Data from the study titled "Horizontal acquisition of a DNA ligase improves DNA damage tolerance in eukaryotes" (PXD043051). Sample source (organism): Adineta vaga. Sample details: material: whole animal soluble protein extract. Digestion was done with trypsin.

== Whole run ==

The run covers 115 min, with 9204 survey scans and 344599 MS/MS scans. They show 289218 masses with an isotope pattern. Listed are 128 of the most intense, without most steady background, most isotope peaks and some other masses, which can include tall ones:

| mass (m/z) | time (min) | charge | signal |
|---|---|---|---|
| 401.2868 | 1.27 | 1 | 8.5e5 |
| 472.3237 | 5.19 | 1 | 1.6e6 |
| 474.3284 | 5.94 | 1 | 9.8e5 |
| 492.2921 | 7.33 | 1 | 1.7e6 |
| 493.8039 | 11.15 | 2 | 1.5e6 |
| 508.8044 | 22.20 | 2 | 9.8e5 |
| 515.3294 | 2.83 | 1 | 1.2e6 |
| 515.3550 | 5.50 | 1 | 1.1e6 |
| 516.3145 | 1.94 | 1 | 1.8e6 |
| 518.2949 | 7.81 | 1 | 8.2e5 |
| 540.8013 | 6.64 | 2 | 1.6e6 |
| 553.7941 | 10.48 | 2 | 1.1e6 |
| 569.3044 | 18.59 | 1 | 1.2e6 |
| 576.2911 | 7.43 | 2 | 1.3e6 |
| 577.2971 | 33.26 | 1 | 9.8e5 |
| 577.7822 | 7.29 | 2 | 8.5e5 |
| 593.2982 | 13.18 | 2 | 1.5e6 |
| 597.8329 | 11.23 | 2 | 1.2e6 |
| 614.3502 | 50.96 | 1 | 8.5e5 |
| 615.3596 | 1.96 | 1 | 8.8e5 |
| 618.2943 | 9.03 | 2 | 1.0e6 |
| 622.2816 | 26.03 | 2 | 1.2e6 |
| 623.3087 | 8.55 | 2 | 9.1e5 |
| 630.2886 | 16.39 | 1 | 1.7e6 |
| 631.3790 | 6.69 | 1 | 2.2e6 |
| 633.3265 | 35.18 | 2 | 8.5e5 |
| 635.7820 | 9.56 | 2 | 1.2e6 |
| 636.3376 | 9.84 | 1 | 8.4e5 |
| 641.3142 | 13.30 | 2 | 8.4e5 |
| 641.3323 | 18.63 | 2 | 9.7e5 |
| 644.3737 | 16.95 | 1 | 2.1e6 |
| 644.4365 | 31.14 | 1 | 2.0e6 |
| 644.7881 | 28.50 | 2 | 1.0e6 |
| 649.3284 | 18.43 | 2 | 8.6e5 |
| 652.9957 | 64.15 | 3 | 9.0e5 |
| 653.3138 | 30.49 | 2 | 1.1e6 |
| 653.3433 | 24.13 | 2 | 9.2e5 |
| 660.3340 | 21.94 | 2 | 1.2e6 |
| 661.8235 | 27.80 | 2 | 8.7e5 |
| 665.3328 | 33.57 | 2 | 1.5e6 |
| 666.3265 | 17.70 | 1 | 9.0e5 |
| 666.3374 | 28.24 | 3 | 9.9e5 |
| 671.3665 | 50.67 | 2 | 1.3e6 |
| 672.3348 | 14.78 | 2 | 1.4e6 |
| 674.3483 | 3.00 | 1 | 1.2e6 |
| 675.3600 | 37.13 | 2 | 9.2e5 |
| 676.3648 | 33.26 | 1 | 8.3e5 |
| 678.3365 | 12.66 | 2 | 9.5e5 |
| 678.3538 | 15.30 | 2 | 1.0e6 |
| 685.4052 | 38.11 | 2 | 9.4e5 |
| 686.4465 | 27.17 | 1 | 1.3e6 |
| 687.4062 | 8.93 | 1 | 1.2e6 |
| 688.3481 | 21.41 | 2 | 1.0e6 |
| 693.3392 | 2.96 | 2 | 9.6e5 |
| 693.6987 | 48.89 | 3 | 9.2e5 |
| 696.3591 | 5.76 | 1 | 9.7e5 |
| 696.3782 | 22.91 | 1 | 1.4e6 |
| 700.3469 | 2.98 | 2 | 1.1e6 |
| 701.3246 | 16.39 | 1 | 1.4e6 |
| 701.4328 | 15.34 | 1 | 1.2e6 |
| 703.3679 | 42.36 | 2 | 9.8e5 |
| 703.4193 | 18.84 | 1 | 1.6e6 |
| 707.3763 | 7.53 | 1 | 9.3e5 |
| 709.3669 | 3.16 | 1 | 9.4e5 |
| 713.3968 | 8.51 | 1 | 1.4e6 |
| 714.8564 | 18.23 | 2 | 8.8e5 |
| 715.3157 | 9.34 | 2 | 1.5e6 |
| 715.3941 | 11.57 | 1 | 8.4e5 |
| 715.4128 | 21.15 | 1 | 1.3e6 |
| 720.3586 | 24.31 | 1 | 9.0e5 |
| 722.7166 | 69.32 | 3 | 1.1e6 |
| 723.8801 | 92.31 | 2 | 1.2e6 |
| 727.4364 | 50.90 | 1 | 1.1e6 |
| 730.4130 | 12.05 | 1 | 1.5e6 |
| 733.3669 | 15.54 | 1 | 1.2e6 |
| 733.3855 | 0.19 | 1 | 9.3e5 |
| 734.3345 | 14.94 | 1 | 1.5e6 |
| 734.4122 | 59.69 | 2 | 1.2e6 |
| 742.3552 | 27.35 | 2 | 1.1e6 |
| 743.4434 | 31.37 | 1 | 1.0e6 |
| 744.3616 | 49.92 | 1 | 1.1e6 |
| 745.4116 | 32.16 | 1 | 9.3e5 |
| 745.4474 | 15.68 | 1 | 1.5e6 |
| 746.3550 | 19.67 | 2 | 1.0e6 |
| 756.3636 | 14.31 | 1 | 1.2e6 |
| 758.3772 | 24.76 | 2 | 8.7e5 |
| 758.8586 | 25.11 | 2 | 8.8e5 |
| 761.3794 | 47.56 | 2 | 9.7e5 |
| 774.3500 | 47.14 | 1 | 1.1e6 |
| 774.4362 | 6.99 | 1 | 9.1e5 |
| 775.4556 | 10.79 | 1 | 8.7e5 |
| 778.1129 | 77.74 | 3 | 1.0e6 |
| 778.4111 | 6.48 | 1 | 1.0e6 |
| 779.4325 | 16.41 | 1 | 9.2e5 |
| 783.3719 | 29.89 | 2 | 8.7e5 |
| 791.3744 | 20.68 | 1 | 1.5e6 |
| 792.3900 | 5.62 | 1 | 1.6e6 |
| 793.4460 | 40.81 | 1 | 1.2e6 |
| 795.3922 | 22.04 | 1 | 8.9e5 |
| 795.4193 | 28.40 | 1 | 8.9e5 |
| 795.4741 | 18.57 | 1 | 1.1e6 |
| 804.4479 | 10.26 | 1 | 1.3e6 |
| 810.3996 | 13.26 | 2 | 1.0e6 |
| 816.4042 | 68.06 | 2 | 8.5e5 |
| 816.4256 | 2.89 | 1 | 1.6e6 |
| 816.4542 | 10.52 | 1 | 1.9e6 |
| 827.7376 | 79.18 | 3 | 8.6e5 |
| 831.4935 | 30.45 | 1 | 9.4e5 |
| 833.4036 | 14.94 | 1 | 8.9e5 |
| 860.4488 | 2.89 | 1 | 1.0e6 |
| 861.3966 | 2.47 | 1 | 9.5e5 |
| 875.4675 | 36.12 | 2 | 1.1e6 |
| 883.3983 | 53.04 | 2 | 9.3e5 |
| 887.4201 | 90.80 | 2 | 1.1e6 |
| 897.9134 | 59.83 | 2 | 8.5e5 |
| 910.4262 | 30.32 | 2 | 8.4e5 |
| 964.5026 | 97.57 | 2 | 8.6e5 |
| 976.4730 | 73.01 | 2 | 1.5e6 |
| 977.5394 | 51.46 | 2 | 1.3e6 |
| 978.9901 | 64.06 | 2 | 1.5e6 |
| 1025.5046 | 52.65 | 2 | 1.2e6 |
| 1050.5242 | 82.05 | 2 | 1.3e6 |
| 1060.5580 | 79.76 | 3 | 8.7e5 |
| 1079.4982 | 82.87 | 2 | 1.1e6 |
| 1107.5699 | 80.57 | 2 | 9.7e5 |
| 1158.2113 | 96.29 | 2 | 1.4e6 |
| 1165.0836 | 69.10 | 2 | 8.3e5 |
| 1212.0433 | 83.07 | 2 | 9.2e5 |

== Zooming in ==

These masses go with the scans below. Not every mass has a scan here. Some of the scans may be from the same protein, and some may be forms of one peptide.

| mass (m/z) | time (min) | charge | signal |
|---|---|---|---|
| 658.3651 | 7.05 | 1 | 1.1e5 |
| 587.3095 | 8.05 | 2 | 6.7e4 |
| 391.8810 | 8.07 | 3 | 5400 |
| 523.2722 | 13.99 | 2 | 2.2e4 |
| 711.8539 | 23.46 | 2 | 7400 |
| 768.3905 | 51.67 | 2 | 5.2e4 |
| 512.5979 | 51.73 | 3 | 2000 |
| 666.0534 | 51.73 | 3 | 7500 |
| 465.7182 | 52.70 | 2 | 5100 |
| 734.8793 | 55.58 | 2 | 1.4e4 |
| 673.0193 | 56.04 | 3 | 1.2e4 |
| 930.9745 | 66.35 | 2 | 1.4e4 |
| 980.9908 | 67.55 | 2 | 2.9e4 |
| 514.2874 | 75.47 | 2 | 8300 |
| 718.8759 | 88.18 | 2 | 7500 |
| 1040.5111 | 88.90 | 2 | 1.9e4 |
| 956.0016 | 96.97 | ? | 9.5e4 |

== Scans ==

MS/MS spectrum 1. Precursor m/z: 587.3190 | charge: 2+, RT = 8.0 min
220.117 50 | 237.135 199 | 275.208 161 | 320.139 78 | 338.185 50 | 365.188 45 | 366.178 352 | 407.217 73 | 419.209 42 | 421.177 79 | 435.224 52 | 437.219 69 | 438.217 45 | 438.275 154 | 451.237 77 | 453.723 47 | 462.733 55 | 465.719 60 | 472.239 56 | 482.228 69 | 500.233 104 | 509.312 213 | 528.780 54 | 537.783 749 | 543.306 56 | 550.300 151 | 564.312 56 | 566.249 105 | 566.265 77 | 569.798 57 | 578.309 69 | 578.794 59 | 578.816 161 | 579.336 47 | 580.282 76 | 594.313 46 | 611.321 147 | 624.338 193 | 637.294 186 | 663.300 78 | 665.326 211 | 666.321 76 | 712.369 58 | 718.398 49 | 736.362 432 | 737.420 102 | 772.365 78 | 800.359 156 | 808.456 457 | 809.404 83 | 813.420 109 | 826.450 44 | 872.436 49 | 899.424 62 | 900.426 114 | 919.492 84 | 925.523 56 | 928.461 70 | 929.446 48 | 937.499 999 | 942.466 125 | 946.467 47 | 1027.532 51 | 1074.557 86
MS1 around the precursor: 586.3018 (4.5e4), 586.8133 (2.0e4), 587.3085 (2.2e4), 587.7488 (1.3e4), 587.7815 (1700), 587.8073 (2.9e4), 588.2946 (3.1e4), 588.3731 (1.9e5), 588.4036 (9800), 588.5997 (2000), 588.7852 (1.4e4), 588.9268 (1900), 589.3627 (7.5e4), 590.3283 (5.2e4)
Top candidate: VHEALDAYKK (0.99)
Peak identities:
275.208	y2
438.275	y3
509.312	y4
624.338	y5
737.420	y6
808.456	y7
937.499	y8
1074.557	y9
537.783	y9++
237.135	b2
366.178	b3
437.219	b4
550.300	b5
665.326	b6
736.362	b7
899.424	b8
1027.532	b9
919.492	y8-H2O
528.780	y9-H2O++
419.209	b4-H2O
338.185	a3
578.309	parent-H2O++
578.794	parent-NH3++

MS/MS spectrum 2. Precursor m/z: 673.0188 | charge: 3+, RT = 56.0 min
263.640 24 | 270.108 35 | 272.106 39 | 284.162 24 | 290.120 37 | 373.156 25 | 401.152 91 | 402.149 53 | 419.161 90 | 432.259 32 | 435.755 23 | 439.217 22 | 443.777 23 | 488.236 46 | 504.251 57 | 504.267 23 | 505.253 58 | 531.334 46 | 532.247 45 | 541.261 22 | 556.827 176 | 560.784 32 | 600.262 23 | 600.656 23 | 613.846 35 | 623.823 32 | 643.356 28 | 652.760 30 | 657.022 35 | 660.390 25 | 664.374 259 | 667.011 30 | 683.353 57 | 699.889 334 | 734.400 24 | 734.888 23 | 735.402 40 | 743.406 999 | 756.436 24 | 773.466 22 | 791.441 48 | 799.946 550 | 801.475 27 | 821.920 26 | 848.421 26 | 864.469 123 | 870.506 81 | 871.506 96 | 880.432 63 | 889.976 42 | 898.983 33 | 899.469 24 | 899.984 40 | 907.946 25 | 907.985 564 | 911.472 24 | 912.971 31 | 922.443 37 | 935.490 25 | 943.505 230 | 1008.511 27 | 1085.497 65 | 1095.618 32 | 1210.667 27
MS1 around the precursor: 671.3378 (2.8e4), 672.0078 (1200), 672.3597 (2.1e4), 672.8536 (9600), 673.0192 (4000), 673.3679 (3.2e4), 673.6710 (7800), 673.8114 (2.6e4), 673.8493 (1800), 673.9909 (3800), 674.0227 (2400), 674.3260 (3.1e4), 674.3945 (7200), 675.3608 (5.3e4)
Top candidate: MASELSATNPDLIETLRR (0.99)
Peak identities:
556.827	y9++
613.846	y10++
664.374	y11++
699.889	y12++
743.406	y13++
799.946	y14++
864.469	y15++
907.985	y16++
943.505	y17++
290.120	b3
419.161	b4
532.247	b5
1095.618	y9-NH3
734.400	y13-H2O++
734.888	y13-NH3++
791.441	y14-NH3++
898.983	y16-H2O++
899.469	y16-NH3++
272.106	b3-H2O
401.152	b4-H2O
912.971	b17-H2O++
504.251	a5
667.011	parent-H2O+++

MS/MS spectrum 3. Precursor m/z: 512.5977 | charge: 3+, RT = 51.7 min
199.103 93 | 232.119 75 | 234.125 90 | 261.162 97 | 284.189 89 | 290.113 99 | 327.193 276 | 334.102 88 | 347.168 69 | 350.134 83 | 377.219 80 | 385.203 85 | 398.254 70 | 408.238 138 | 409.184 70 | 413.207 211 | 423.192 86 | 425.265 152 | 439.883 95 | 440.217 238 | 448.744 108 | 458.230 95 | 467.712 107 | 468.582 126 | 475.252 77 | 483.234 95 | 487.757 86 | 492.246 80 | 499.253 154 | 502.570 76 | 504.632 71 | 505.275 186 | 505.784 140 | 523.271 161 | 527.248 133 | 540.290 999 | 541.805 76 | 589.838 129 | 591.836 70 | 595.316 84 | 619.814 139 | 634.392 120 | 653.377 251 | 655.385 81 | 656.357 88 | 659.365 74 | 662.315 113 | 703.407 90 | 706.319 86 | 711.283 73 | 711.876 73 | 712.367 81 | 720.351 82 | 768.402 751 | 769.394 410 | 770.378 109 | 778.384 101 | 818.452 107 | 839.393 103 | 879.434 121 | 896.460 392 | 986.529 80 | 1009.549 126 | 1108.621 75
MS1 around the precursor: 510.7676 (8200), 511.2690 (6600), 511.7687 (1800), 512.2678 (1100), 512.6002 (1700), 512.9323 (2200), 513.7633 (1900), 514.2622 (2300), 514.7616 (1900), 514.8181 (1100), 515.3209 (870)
Top candidate: NPESVLQDIDIHR (0.99)
Peak identities:
425.265	y3
540.290	y4
653.377	y5
327.193	y5++
896.460	y7
448.744	y7++
1009.549	y8
505.275	y8++
1108.621	y9
527.248	b5
768.402	b7
408.238	y3-NH3
523.271	y4-NH3
879.434	y7-NH3
440.217	y7-NH3++
499.253	a5
413.207	int. PESV

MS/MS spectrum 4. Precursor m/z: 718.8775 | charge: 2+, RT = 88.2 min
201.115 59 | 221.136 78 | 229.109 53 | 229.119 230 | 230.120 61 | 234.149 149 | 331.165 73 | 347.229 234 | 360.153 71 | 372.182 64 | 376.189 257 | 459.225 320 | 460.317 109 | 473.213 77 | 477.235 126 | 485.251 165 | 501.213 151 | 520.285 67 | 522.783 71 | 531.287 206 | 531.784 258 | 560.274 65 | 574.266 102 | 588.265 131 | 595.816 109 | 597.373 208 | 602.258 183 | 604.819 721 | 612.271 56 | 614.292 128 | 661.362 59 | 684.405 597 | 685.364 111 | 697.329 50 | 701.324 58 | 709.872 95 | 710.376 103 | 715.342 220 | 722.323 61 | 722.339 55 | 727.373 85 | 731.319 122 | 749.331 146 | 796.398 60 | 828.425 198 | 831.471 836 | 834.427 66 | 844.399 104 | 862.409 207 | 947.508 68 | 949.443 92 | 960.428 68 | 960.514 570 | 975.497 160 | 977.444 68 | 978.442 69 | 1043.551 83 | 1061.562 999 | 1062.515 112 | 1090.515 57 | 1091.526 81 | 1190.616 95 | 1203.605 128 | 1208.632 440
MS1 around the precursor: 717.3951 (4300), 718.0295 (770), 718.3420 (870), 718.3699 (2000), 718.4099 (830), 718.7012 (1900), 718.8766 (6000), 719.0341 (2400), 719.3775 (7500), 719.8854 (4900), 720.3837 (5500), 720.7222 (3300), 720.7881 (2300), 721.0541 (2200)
Top candidate: DLFTEFSHILSK (0.99)
Peak identities:
234.149	y2
347.229	y3
460.317	y4
597.373	y5
684.405	y6
831.471	y7
960.514	y8
1061.562	y9
531.287	y9++
1208.632	y10
604.819	y10++
661.362	y11++
229.119	b2
376.189	b3
477.235	b4
977.444	b8
1090.515	b9
1203.605	b10
1043.551	y9-H2O
1190.616	y10-H2O
595.816	y10-H2O++
459.225	b4-H2O
588.265	b5-H2O
949.443	a8
709.872	parent-H2O++
485.251	int. FSHI
501.213	int. EFSH
531.784	y9++ isotope
710.376	parent-H2O++ isotope
978.442	b8 isotope

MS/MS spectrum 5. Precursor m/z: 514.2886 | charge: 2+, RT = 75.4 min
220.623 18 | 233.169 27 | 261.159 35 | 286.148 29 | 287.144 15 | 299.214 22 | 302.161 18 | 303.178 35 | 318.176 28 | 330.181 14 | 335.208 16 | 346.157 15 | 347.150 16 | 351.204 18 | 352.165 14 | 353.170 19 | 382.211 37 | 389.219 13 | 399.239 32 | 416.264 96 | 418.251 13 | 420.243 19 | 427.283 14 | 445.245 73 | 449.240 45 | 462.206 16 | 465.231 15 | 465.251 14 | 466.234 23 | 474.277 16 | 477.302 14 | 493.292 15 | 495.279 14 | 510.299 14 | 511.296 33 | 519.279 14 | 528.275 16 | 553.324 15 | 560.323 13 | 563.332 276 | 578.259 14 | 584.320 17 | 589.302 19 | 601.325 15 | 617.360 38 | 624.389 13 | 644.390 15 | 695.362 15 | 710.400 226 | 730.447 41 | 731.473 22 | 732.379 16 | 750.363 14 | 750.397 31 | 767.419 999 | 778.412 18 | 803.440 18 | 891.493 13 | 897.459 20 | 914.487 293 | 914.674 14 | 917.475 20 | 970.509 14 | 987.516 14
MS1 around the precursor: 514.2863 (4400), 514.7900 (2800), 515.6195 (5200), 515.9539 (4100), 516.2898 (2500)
Top candidate: LFGFFLQR (0.95)
Peak identities:
303.178	y2
416.264	y3
563.332	y4
710.400	y5
767.419	y6
914.487	y7
261.159	b2
318.176	b3
465.251	b4
286.148	y2-NH3
399.239	y3-NH3
750.397	y6-NH3
897.459	y7-NH3
449.240	y7-NH3++
233.169	a2
352.165	int. FGF
389.219	int. FLQ

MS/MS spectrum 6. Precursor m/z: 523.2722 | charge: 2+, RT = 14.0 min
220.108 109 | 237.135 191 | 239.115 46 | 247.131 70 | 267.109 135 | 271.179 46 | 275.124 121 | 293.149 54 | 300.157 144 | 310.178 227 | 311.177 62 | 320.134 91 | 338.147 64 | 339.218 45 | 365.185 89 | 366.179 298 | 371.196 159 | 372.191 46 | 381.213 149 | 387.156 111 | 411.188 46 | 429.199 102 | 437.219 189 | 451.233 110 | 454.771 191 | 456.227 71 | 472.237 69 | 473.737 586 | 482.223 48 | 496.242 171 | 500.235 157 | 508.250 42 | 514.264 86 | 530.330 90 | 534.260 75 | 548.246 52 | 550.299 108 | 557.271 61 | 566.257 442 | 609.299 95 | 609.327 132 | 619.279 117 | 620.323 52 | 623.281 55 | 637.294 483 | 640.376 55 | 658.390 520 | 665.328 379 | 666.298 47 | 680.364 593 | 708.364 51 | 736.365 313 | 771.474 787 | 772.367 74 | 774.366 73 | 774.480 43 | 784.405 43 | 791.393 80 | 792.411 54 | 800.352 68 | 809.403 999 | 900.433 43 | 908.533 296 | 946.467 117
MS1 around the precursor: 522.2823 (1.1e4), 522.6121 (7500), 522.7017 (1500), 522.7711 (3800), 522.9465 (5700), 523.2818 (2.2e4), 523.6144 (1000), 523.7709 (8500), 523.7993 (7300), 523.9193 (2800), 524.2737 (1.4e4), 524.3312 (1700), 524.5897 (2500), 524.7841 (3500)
Relative to scan 1, the neutral mass is about 128.09 Da lighter. Recurring here: that scan's b2, b3, b4, b5, b6 and b7. Moved by the same mass: that scan's y3 to 310.178 (y2 here), y4 to 381.213 (y3 here), y5 to 496.242 (y4 here), y6 to 609.327 (y5 here), y7 to 680.364 (y6 here).
Top candidate: VHEALDAYK (0.99)
Peak identities:
310.178	y2
381.213	y3
496.242	y4
609.327	y5
680.364	y6
809.403	y7
946.467	y8
473.737	y8++
237.135	b2
366.179	b3
437.219	b4
550.299	b5
665.328	b6
736.365	b7
293.149	y2-NH3
791.393	y7-H2O
514.264	parent-H2O++
239.115	int. HE-CO
267.109	int. HE
300.157	int. ALD
320.134	int. HEA-H2O
338.147	int. HEA
371.196	int. ALDA
429.199	int. EALD
451.233	int. HEAL

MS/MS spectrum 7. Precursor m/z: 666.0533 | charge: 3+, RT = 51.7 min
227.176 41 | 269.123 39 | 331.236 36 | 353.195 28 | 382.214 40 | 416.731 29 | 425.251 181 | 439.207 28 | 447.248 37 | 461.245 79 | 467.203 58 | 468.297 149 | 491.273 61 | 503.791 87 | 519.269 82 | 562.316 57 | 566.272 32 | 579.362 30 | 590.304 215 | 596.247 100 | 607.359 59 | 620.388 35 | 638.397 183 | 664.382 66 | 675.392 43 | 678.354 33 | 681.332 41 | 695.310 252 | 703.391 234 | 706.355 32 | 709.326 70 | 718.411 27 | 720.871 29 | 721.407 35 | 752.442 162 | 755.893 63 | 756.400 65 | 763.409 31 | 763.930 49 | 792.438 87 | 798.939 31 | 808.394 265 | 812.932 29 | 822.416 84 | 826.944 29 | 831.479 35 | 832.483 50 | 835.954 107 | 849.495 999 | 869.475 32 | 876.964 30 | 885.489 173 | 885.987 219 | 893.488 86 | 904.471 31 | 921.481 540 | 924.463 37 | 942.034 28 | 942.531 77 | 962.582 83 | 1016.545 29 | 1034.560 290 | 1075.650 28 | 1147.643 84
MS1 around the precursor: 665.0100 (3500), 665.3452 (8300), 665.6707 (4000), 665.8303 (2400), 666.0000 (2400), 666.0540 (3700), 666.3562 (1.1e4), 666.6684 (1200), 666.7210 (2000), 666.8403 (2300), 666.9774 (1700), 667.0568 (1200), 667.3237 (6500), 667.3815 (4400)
Top candidate: ILVGSHGQELIPNGLHALK (0.99)
Peak identities:
331.236	y3
468.297	y4
638.397	y6
752.442	y7
849.495	y8
425.251	y8++
962.582	y9
1075.650	y10
763.930	y14++
835.954	y16++
885.489	y17++
942.034	y18++
227.176	b2
607.359	b6
664.382	b7
792.438	b8
921.481	b9
461.245	b9++
1034.560	b10
1147.643	b11
832.483	y8-NH3
416.731	y8-NH3++
798.939	y15-NH3++
826.944	y16-H2O++
876.964	y17-NH3++
1016.545	b10-H2O
579.362	a6
893.488	a9
269.123	int. PNG
519.269	int. PNGLH
590.304	int. PNGLHA
885.987	y17++ isotope

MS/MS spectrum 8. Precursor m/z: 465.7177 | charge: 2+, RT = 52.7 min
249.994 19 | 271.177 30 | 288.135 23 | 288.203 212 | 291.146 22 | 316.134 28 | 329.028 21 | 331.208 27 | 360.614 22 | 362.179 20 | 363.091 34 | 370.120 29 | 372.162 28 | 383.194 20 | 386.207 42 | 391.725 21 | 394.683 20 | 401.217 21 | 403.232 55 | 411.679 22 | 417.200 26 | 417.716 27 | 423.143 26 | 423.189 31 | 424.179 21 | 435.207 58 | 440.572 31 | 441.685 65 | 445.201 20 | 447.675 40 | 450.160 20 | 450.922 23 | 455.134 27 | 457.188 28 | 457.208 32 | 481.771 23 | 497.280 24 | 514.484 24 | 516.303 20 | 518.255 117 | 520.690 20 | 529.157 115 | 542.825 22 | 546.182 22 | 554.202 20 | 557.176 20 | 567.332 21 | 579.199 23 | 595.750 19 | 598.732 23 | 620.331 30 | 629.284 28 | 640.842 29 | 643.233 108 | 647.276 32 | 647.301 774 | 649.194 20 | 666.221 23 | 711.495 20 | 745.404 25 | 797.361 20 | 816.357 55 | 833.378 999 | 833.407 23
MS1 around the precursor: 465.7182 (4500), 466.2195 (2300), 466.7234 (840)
Top candidate: PWEDDLR (0.99)
Peak identities:
288.203	y2
403.232	y3
518.255	y4
647.301	y5
833.378	y6
417.200	y6++
643.233	b5
271.177	y2-NH3
386.207	y3-NH3
629.284	y5-H2O
816.357	y6-NH3
457.208	parent-NH3++
546.182	int. WEDD

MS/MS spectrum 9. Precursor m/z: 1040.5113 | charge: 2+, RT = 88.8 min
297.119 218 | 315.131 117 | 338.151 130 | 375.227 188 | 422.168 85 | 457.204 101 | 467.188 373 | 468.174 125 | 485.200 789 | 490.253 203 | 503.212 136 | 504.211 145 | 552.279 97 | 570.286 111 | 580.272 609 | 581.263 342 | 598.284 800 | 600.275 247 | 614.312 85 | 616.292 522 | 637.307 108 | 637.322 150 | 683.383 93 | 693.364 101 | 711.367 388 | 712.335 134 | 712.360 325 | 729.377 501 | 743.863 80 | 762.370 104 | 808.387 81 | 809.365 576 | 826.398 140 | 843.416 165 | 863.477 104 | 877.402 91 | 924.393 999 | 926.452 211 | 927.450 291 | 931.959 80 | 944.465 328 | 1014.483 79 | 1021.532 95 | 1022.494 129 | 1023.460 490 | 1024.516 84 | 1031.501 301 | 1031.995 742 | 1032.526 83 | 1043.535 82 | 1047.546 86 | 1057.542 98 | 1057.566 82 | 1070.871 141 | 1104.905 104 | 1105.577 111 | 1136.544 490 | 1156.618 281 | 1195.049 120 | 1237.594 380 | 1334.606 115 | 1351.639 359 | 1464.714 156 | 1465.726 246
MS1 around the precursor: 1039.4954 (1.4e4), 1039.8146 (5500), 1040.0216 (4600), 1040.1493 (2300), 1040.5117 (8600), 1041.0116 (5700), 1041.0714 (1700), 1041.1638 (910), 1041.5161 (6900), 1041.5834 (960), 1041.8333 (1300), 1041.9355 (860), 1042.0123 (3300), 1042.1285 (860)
Top candidate: E(cam)ASSAILNTLVDGDFDLDK (0.50) / (cam)-EASSAILNTLVDGDFDLDK (0.10)
Same sequence; the site is what is uncertain.
Peak identities (first sequence):
375.227	y3
490.253	y4
637.322	y5
809.365	y7
924.393	y8
1023.460	y9
1136.544	y10
1237.594	y11
1351.639	y12
1464.714	y13
503.212	b5
616.292	b6
729.377	b7
843.416	b8
944.465	b9
1057.542	b10
1156.618	b11
1334.606	y12-NH3
485.200	b5-H2O
598.284	b6-H2O
711.367	b7-H2O
826.398	b8-NH3
926.452	b9-H2O
927.450	b9-NH3
1031.501	parent-H2O++
1031.995	parent-NH3++
1465.726	y13 isotope

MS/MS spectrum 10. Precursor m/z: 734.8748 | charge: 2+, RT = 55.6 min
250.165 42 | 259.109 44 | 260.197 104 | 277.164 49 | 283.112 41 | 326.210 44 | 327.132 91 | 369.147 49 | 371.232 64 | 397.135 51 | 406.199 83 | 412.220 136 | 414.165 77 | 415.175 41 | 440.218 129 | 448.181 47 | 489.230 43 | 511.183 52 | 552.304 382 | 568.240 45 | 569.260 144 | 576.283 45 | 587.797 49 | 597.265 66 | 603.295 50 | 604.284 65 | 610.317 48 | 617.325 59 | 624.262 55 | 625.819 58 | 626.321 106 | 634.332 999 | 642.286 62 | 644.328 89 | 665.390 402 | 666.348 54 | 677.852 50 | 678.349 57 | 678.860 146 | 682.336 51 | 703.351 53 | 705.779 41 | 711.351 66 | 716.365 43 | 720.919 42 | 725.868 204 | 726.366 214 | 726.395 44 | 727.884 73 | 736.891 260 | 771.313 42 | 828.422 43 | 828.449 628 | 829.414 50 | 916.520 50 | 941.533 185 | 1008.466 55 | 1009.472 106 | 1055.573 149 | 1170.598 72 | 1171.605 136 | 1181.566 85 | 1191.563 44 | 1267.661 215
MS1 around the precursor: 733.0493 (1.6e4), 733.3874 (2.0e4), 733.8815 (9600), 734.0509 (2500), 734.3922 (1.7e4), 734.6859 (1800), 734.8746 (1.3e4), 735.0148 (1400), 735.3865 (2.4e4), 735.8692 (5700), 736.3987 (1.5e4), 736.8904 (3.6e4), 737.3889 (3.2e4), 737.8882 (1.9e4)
Top candidate: no reliable match

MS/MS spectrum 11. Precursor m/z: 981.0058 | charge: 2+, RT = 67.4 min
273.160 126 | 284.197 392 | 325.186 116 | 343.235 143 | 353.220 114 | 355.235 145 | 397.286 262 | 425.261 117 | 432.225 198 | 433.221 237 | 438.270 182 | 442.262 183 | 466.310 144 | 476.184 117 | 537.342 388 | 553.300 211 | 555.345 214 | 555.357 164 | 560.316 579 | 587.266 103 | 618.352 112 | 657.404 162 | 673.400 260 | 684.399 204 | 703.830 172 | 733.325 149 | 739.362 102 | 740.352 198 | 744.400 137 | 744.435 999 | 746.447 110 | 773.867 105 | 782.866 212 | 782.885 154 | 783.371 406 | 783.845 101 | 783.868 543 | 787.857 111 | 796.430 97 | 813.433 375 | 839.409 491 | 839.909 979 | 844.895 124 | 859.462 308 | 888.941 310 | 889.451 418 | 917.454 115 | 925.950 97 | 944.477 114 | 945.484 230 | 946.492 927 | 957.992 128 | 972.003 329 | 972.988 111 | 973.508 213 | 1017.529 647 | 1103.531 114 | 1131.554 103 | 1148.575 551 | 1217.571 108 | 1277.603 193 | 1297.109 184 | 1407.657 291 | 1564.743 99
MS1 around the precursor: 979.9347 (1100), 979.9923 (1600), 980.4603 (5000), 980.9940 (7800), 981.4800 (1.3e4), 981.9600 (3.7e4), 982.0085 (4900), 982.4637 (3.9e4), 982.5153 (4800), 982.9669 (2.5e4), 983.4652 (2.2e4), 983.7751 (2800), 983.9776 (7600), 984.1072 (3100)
Top candidate: not identified

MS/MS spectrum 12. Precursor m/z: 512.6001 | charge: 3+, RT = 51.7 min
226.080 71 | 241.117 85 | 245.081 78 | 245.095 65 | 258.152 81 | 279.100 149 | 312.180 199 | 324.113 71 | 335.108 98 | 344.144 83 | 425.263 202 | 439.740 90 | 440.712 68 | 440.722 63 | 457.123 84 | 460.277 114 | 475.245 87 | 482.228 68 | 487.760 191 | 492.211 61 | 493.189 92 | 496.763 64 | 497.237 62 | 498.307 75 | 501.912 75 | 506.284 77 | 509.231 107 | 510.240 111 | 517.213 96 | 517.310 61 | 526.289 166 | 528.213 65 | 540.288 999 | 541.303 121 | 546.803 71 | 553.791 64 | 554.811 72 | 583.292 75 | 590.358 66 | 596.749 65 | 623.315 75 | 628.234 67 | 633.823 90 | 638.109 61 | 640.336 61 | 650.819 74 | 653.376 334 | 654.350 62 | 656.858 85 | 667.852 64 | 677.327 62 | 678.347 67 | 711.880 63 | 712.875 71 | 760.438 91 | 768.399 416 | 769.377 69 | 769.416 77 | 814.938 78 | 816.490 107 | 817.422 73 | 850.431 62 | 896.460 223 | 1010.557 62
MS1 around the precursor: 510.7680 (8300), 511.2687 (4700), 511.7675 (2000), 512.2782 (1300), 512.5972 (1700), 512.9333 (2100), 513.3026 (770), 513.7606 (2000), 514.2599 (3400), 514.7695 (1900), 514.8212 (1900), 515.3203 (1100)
Same precursor as scan 3 and at about the same time. Shared peaks include scan 3's b7, y3, y4, y5 and y7.
Top candidate: NPESVLQDIDIHR (0.99)
Peak identities:
312.180	y2
425.263	y3
540.288	y4
653.376	y5
896.460	y7
554.811	y9++
640.336	b6
768.399	b7
496.763	y8-NH3++
509.231	b5-H2O
623.315	b6-NH3
344.144	int. DID
526.289	int. PESVL
654.350	int. PESVLQ

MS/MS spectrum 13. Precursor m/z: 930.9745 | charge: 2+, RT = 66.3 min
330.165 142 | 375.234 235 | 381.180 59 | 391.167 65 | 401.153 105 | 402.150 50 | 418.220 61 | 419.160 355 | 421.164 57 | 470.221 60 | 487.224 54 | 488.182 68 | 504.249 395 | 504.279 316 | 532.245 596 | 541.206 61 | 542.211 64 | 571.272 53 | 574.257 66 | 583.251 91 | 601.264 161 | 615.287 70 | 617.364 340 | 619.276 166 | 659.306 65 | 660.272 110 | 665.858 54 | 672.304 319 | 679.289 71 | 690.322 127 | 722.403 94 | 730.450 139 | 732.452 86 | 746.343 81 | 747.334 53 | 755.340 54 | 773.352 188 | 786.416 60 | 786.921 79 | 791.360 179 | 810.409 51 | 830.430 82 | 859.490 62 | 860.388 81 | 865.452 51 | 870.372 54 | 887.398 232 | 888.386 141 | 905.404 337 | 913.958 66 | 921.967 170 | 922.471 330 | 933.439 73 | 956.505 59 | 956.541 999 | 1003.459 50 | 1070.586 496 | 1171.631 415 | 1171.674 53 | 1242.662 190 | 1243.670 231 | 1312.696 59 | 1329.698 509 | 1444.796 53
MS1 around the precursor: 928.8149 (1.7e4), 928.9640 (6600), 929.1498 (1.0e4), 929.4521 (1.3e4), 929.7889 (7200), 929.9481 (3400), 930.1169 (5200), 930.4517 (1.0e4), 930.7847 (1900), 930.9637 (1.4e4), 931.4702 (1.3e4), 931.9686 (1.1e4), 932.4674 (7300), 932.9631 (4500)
Relative to scan 2, the neutral mass is about 156.10 Da lighter. The peaks in common include scan 2's b4 and b5. Moved by the same mass, divided by the ion's charge: that scan's y15++ to 786.416 (y14++ here), y17++ to 865.452 (y16++ here).
Top candidate: MASELSATNPDLIETLR (0.99)
Peak identities:
859.490	y7
956.541	y8
1070.586	y9
1171.631	y10
1242.662	y11
1329.698	y12
786.416	y14++
865.452	y16++
419.160	b4
532.245	b5
619.276	b6
791.360	b8
905.404	b9
401.153	b4-H2O
601.264	b6-H2O
672.304	b7-H2O
773.352	b8-H2O
887.398	b9-H2O
888.386	b9-NH3
391.167	a4
504.249	a5
921.967	parent-H2O++
330.165	int. SEL
786.921	y14++ isotope
922.471	parent-H2O++ isotope
1243.670	y11 isotope

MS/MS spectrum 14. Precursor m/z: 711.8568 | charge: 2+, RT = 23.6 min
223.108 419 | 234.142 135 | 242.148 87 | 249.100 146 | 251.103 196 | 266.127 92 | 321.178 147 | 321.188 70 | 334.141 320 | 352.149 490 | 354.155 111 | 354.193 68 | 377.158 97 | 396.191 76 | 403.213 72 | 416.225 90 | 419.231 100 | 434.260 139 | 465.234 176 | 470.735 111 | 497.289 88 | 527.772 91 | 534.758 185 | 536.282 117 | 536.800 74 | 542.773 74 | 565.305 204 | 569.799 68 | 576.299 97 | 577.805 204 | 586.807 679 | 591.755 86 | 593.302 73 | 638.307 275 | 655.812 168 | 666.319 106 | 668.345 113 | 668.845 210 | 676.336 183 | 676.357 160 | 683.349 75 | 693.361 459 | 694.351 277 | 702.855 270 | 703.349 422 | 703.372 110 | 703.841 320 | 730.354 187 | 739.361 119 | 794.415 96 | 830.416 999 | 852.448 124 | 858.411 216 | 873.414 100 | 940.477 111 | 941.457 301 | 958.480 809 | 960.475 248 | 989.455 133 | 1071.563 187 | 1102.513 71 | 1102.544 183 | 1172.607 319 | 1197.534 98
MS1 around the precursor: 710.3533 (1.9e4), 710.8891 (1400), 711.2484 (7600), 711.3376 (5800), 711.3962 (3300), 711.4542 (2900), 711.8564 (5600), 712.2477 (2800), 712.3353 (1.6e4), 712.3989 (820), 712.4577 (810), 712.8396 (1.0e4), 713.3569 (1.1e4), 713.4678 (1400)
Top candidate: SYTIQHQMLSSK (0.99)
Peak identities:
234.142	y2
321.178	y3
434.260	y4
565.305	y5
693.361	y6
830.416	y7
958.480	y8
1071.563	y9
536.282	y9++
1172.607	y10
586.807	y10++
668.345	y11++
251.103	b2
352.149	b3
465.234	b4
593.302	b5
730.354	b6
858.411	b7
989.455	b8
1102.544	b9
676.336	y6-NH3
940.477	y8-H2O
941.457	y8-NH3
470.735	y8-H2O++
527.772	y9-NH3++
577.805	y10-H2O++
334.141	b3-H2O
542.773	b9-H2O++
223.108	a2
702.855	parent-H2O++
703.349	parent-NH3++
242.148	int. IQ
266.127	int. QH

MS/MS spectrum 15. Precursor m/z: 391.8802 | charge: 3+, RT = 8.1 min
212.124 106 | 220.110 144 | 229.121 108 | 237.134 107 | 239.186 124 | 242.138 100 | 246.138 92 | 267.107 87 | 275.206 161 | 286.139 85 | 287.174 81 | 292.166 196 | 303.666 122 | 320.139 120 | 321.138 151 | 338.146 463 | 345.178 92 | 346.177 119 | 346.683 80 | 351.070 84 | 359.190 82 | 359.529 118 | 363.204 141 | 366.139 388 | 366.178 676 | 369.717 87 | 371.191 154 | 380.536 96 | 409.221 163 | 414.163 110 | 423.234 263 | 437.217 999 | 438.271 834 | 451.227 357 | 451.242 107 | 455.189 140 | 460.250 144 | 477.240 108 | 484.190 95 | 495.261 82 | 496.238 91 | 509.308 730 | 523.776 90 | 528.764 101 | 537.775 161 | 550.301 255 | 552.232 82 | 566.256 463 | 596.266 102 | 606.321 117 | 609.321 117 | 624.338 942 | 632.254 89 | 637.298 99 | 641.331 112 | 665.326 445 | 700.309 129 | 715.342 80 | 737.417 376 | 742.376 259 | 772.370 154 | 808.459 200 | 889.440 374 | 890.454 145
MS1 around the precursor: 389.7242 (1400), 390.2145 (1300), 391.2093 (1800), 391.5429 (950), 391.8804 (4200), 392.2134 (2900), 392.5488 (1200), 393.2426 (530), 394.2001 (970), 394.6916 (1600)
Same neutral mass as scan 1, in a different charge state and at about the same time. Recurring here: that scan's b6, y2, y3, y4, y5, y6, y7 and y9++.
Top candidate: VHEALDAYKK (0.99)
Peak identities:
275.206	y2
438.271	y3
509.308	y4
624.338	y5
737.417	y6
808.459	y7
537.775	y9++
237.134	b2
366.178	b3
437.217	b4
550.301	b5
665.326	b6
606.321	y5-H2O
303.666	y5-H2O++
460.250	y8-H2O++
409.221	a4
267.107	int. HE
292.166	int. YK
338.146	int. HEA
363.204	int. AYK
371.191	int. ALDA
451.227	int. HEAL

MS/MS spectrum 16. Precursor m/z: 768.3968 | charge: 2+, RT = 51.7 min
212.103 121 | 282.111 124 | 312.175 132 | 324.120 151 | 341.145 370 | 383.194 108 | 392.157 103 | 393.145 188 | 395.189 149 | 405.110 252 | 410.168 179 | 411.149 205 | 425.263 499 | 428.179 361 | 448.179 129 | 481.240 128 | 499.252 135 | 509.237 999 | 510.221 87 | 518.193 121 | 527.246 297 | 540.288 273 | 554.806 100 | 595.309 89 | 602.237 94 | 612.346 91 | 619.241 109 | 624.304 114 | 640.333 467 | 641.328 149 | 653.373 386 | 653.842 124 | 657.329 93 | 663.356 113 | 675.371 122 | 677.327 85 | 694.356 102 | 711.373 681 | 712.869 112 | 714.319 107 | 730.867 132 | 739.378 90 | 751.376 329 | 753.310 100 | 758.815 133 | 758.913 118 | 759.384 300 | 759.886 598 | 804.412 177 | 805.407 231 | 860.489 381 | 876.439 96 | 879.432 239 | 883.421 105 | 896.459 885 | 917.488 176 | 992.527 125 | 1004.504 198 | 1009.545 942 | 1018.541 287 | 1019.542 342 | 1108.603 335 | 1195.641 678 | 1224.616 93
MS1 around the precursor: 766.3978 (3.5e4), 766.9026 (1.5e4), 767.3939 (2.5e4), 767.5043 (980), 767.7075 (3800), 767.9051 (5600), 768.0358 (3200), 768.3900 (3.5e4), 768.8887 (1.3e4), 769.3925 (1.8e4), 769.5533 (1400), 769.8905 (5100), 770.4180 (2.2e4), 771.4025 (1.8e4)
The same neutral mass as scan 12, at another charge and at about the same time. Recurring here: scan 12's b6, y2, y3, y4, y5, y7 and y9++.
Top candidate: NPESVLQDIDIHR (0.99)
Peak identities:
312.175	y2
425.263	y3
540.288	y4
653.373	y5
896.459	y7
1009.545	y8
1108.603	y9
554.806	y9++
1195.641	y10
711.373	y12++
212.103	b2
341.145	b3
428.179	b4
527.246	b5
640.333	b6
883.421	b8
1224.616	b11
879.432	y7-NH3
992.527	y8-NH3
653.842	y11-H2O++
324.120	b3-NH3
410.168	b4-H2O
411.149	b4-NH3
509.237	b5-H2O
510.221	b5-NH3
499.252	a5
759.384	parent-H2O++
759.886	parent-NH3++
Probably mixed in: C(cam)EDITIELEASQK (2+, m/z 768.37): b3 405.110, b4 518.193, b5 619.241, y6 675.371, y7 804.412, y8 917.488, y9 1018.541

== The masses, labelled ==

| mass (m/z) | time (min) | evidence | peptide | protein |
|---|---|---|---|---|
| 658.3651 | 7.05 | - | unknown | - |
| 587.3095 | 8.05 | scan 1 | VHEALDAYKK | SGTA homodimerisation domain-containing protein (A0A813MD24) |
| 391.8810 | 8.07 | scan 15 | VHEALDAYKK | SGTA homodimerisation domain-containing protein (A0A813MD24) |
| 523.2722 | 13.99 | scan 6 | VHEALDAYK | SGTA homodimerisation domain-containing protein (A0A813MD24) |
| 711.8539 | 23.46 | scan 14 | SYTIQHQMLSSK | Neurobeachin-like protein (A0A818N8F6) |
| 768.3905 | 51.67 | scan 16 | NPESVLQDIDIHR | Neurobeachin-like protein (A0A818N8F6) |
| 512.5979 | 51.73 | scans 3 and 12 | NPESVLQDIDIHR | Neurobeachin-like protein (A0A818N8F6) |
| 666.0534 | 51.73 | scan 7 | ILVGSHGQELIPNGLHALK | Neurobeachin-like protein (A0A818N8F6) |
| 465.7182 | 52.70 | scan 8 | PWEDDLR | Neurobeachin-like protein (A0A818N8F6) |
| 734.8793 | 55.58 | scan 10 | unknown | - |
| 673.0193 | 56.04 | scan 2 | MASELSATNPDLIETLRR | SGTA homodimerisation domain-containing protein (A0A813MD24) |
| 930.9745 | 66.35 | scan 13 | MASELSATNPDLIETLR | SGTA homodimerisation domain-containing protein (A0A813MD24) |
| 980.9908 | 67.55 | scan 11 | unknown | - |
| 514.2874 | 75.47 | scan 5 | LFGFFLQR | Neurobeachin-like protein (A0A818N8F6) |
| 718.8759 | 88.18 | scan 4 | DLFTEFSHILSK | Neurobeachin-like protein (A0A818N8F6) |
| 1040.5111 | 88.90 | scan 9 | E(cam)ASSAILNTLVDGDFDLDK (only a guess) | Neurobeachin-like protein (A0A818N8F6), if the peptide is right |
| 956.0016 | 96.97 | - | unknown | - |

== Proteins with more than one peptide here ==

- Scans 1, 2, 6, 13 and 15: 4 peptides of SGTA homodimerisation domain-containing protein (EDS130_LOCUS119, A0A813MD24, Adineta ricciae). These scans cover residues 173-182 and 291-308 of its 334 residues.
- Scans 3, 4, 5, 7, 8, 12, 14 and 16: 6 peptides of Neurobeachin-like protein (OKA104_LOCUS6608, A0A818N8F6, Adineta steineri). These scans cover residues 557-568, 785-792, 1242-1254, 1444-1474 and 1609-1615 of its 2497 residues. Scan 9 may belong here too.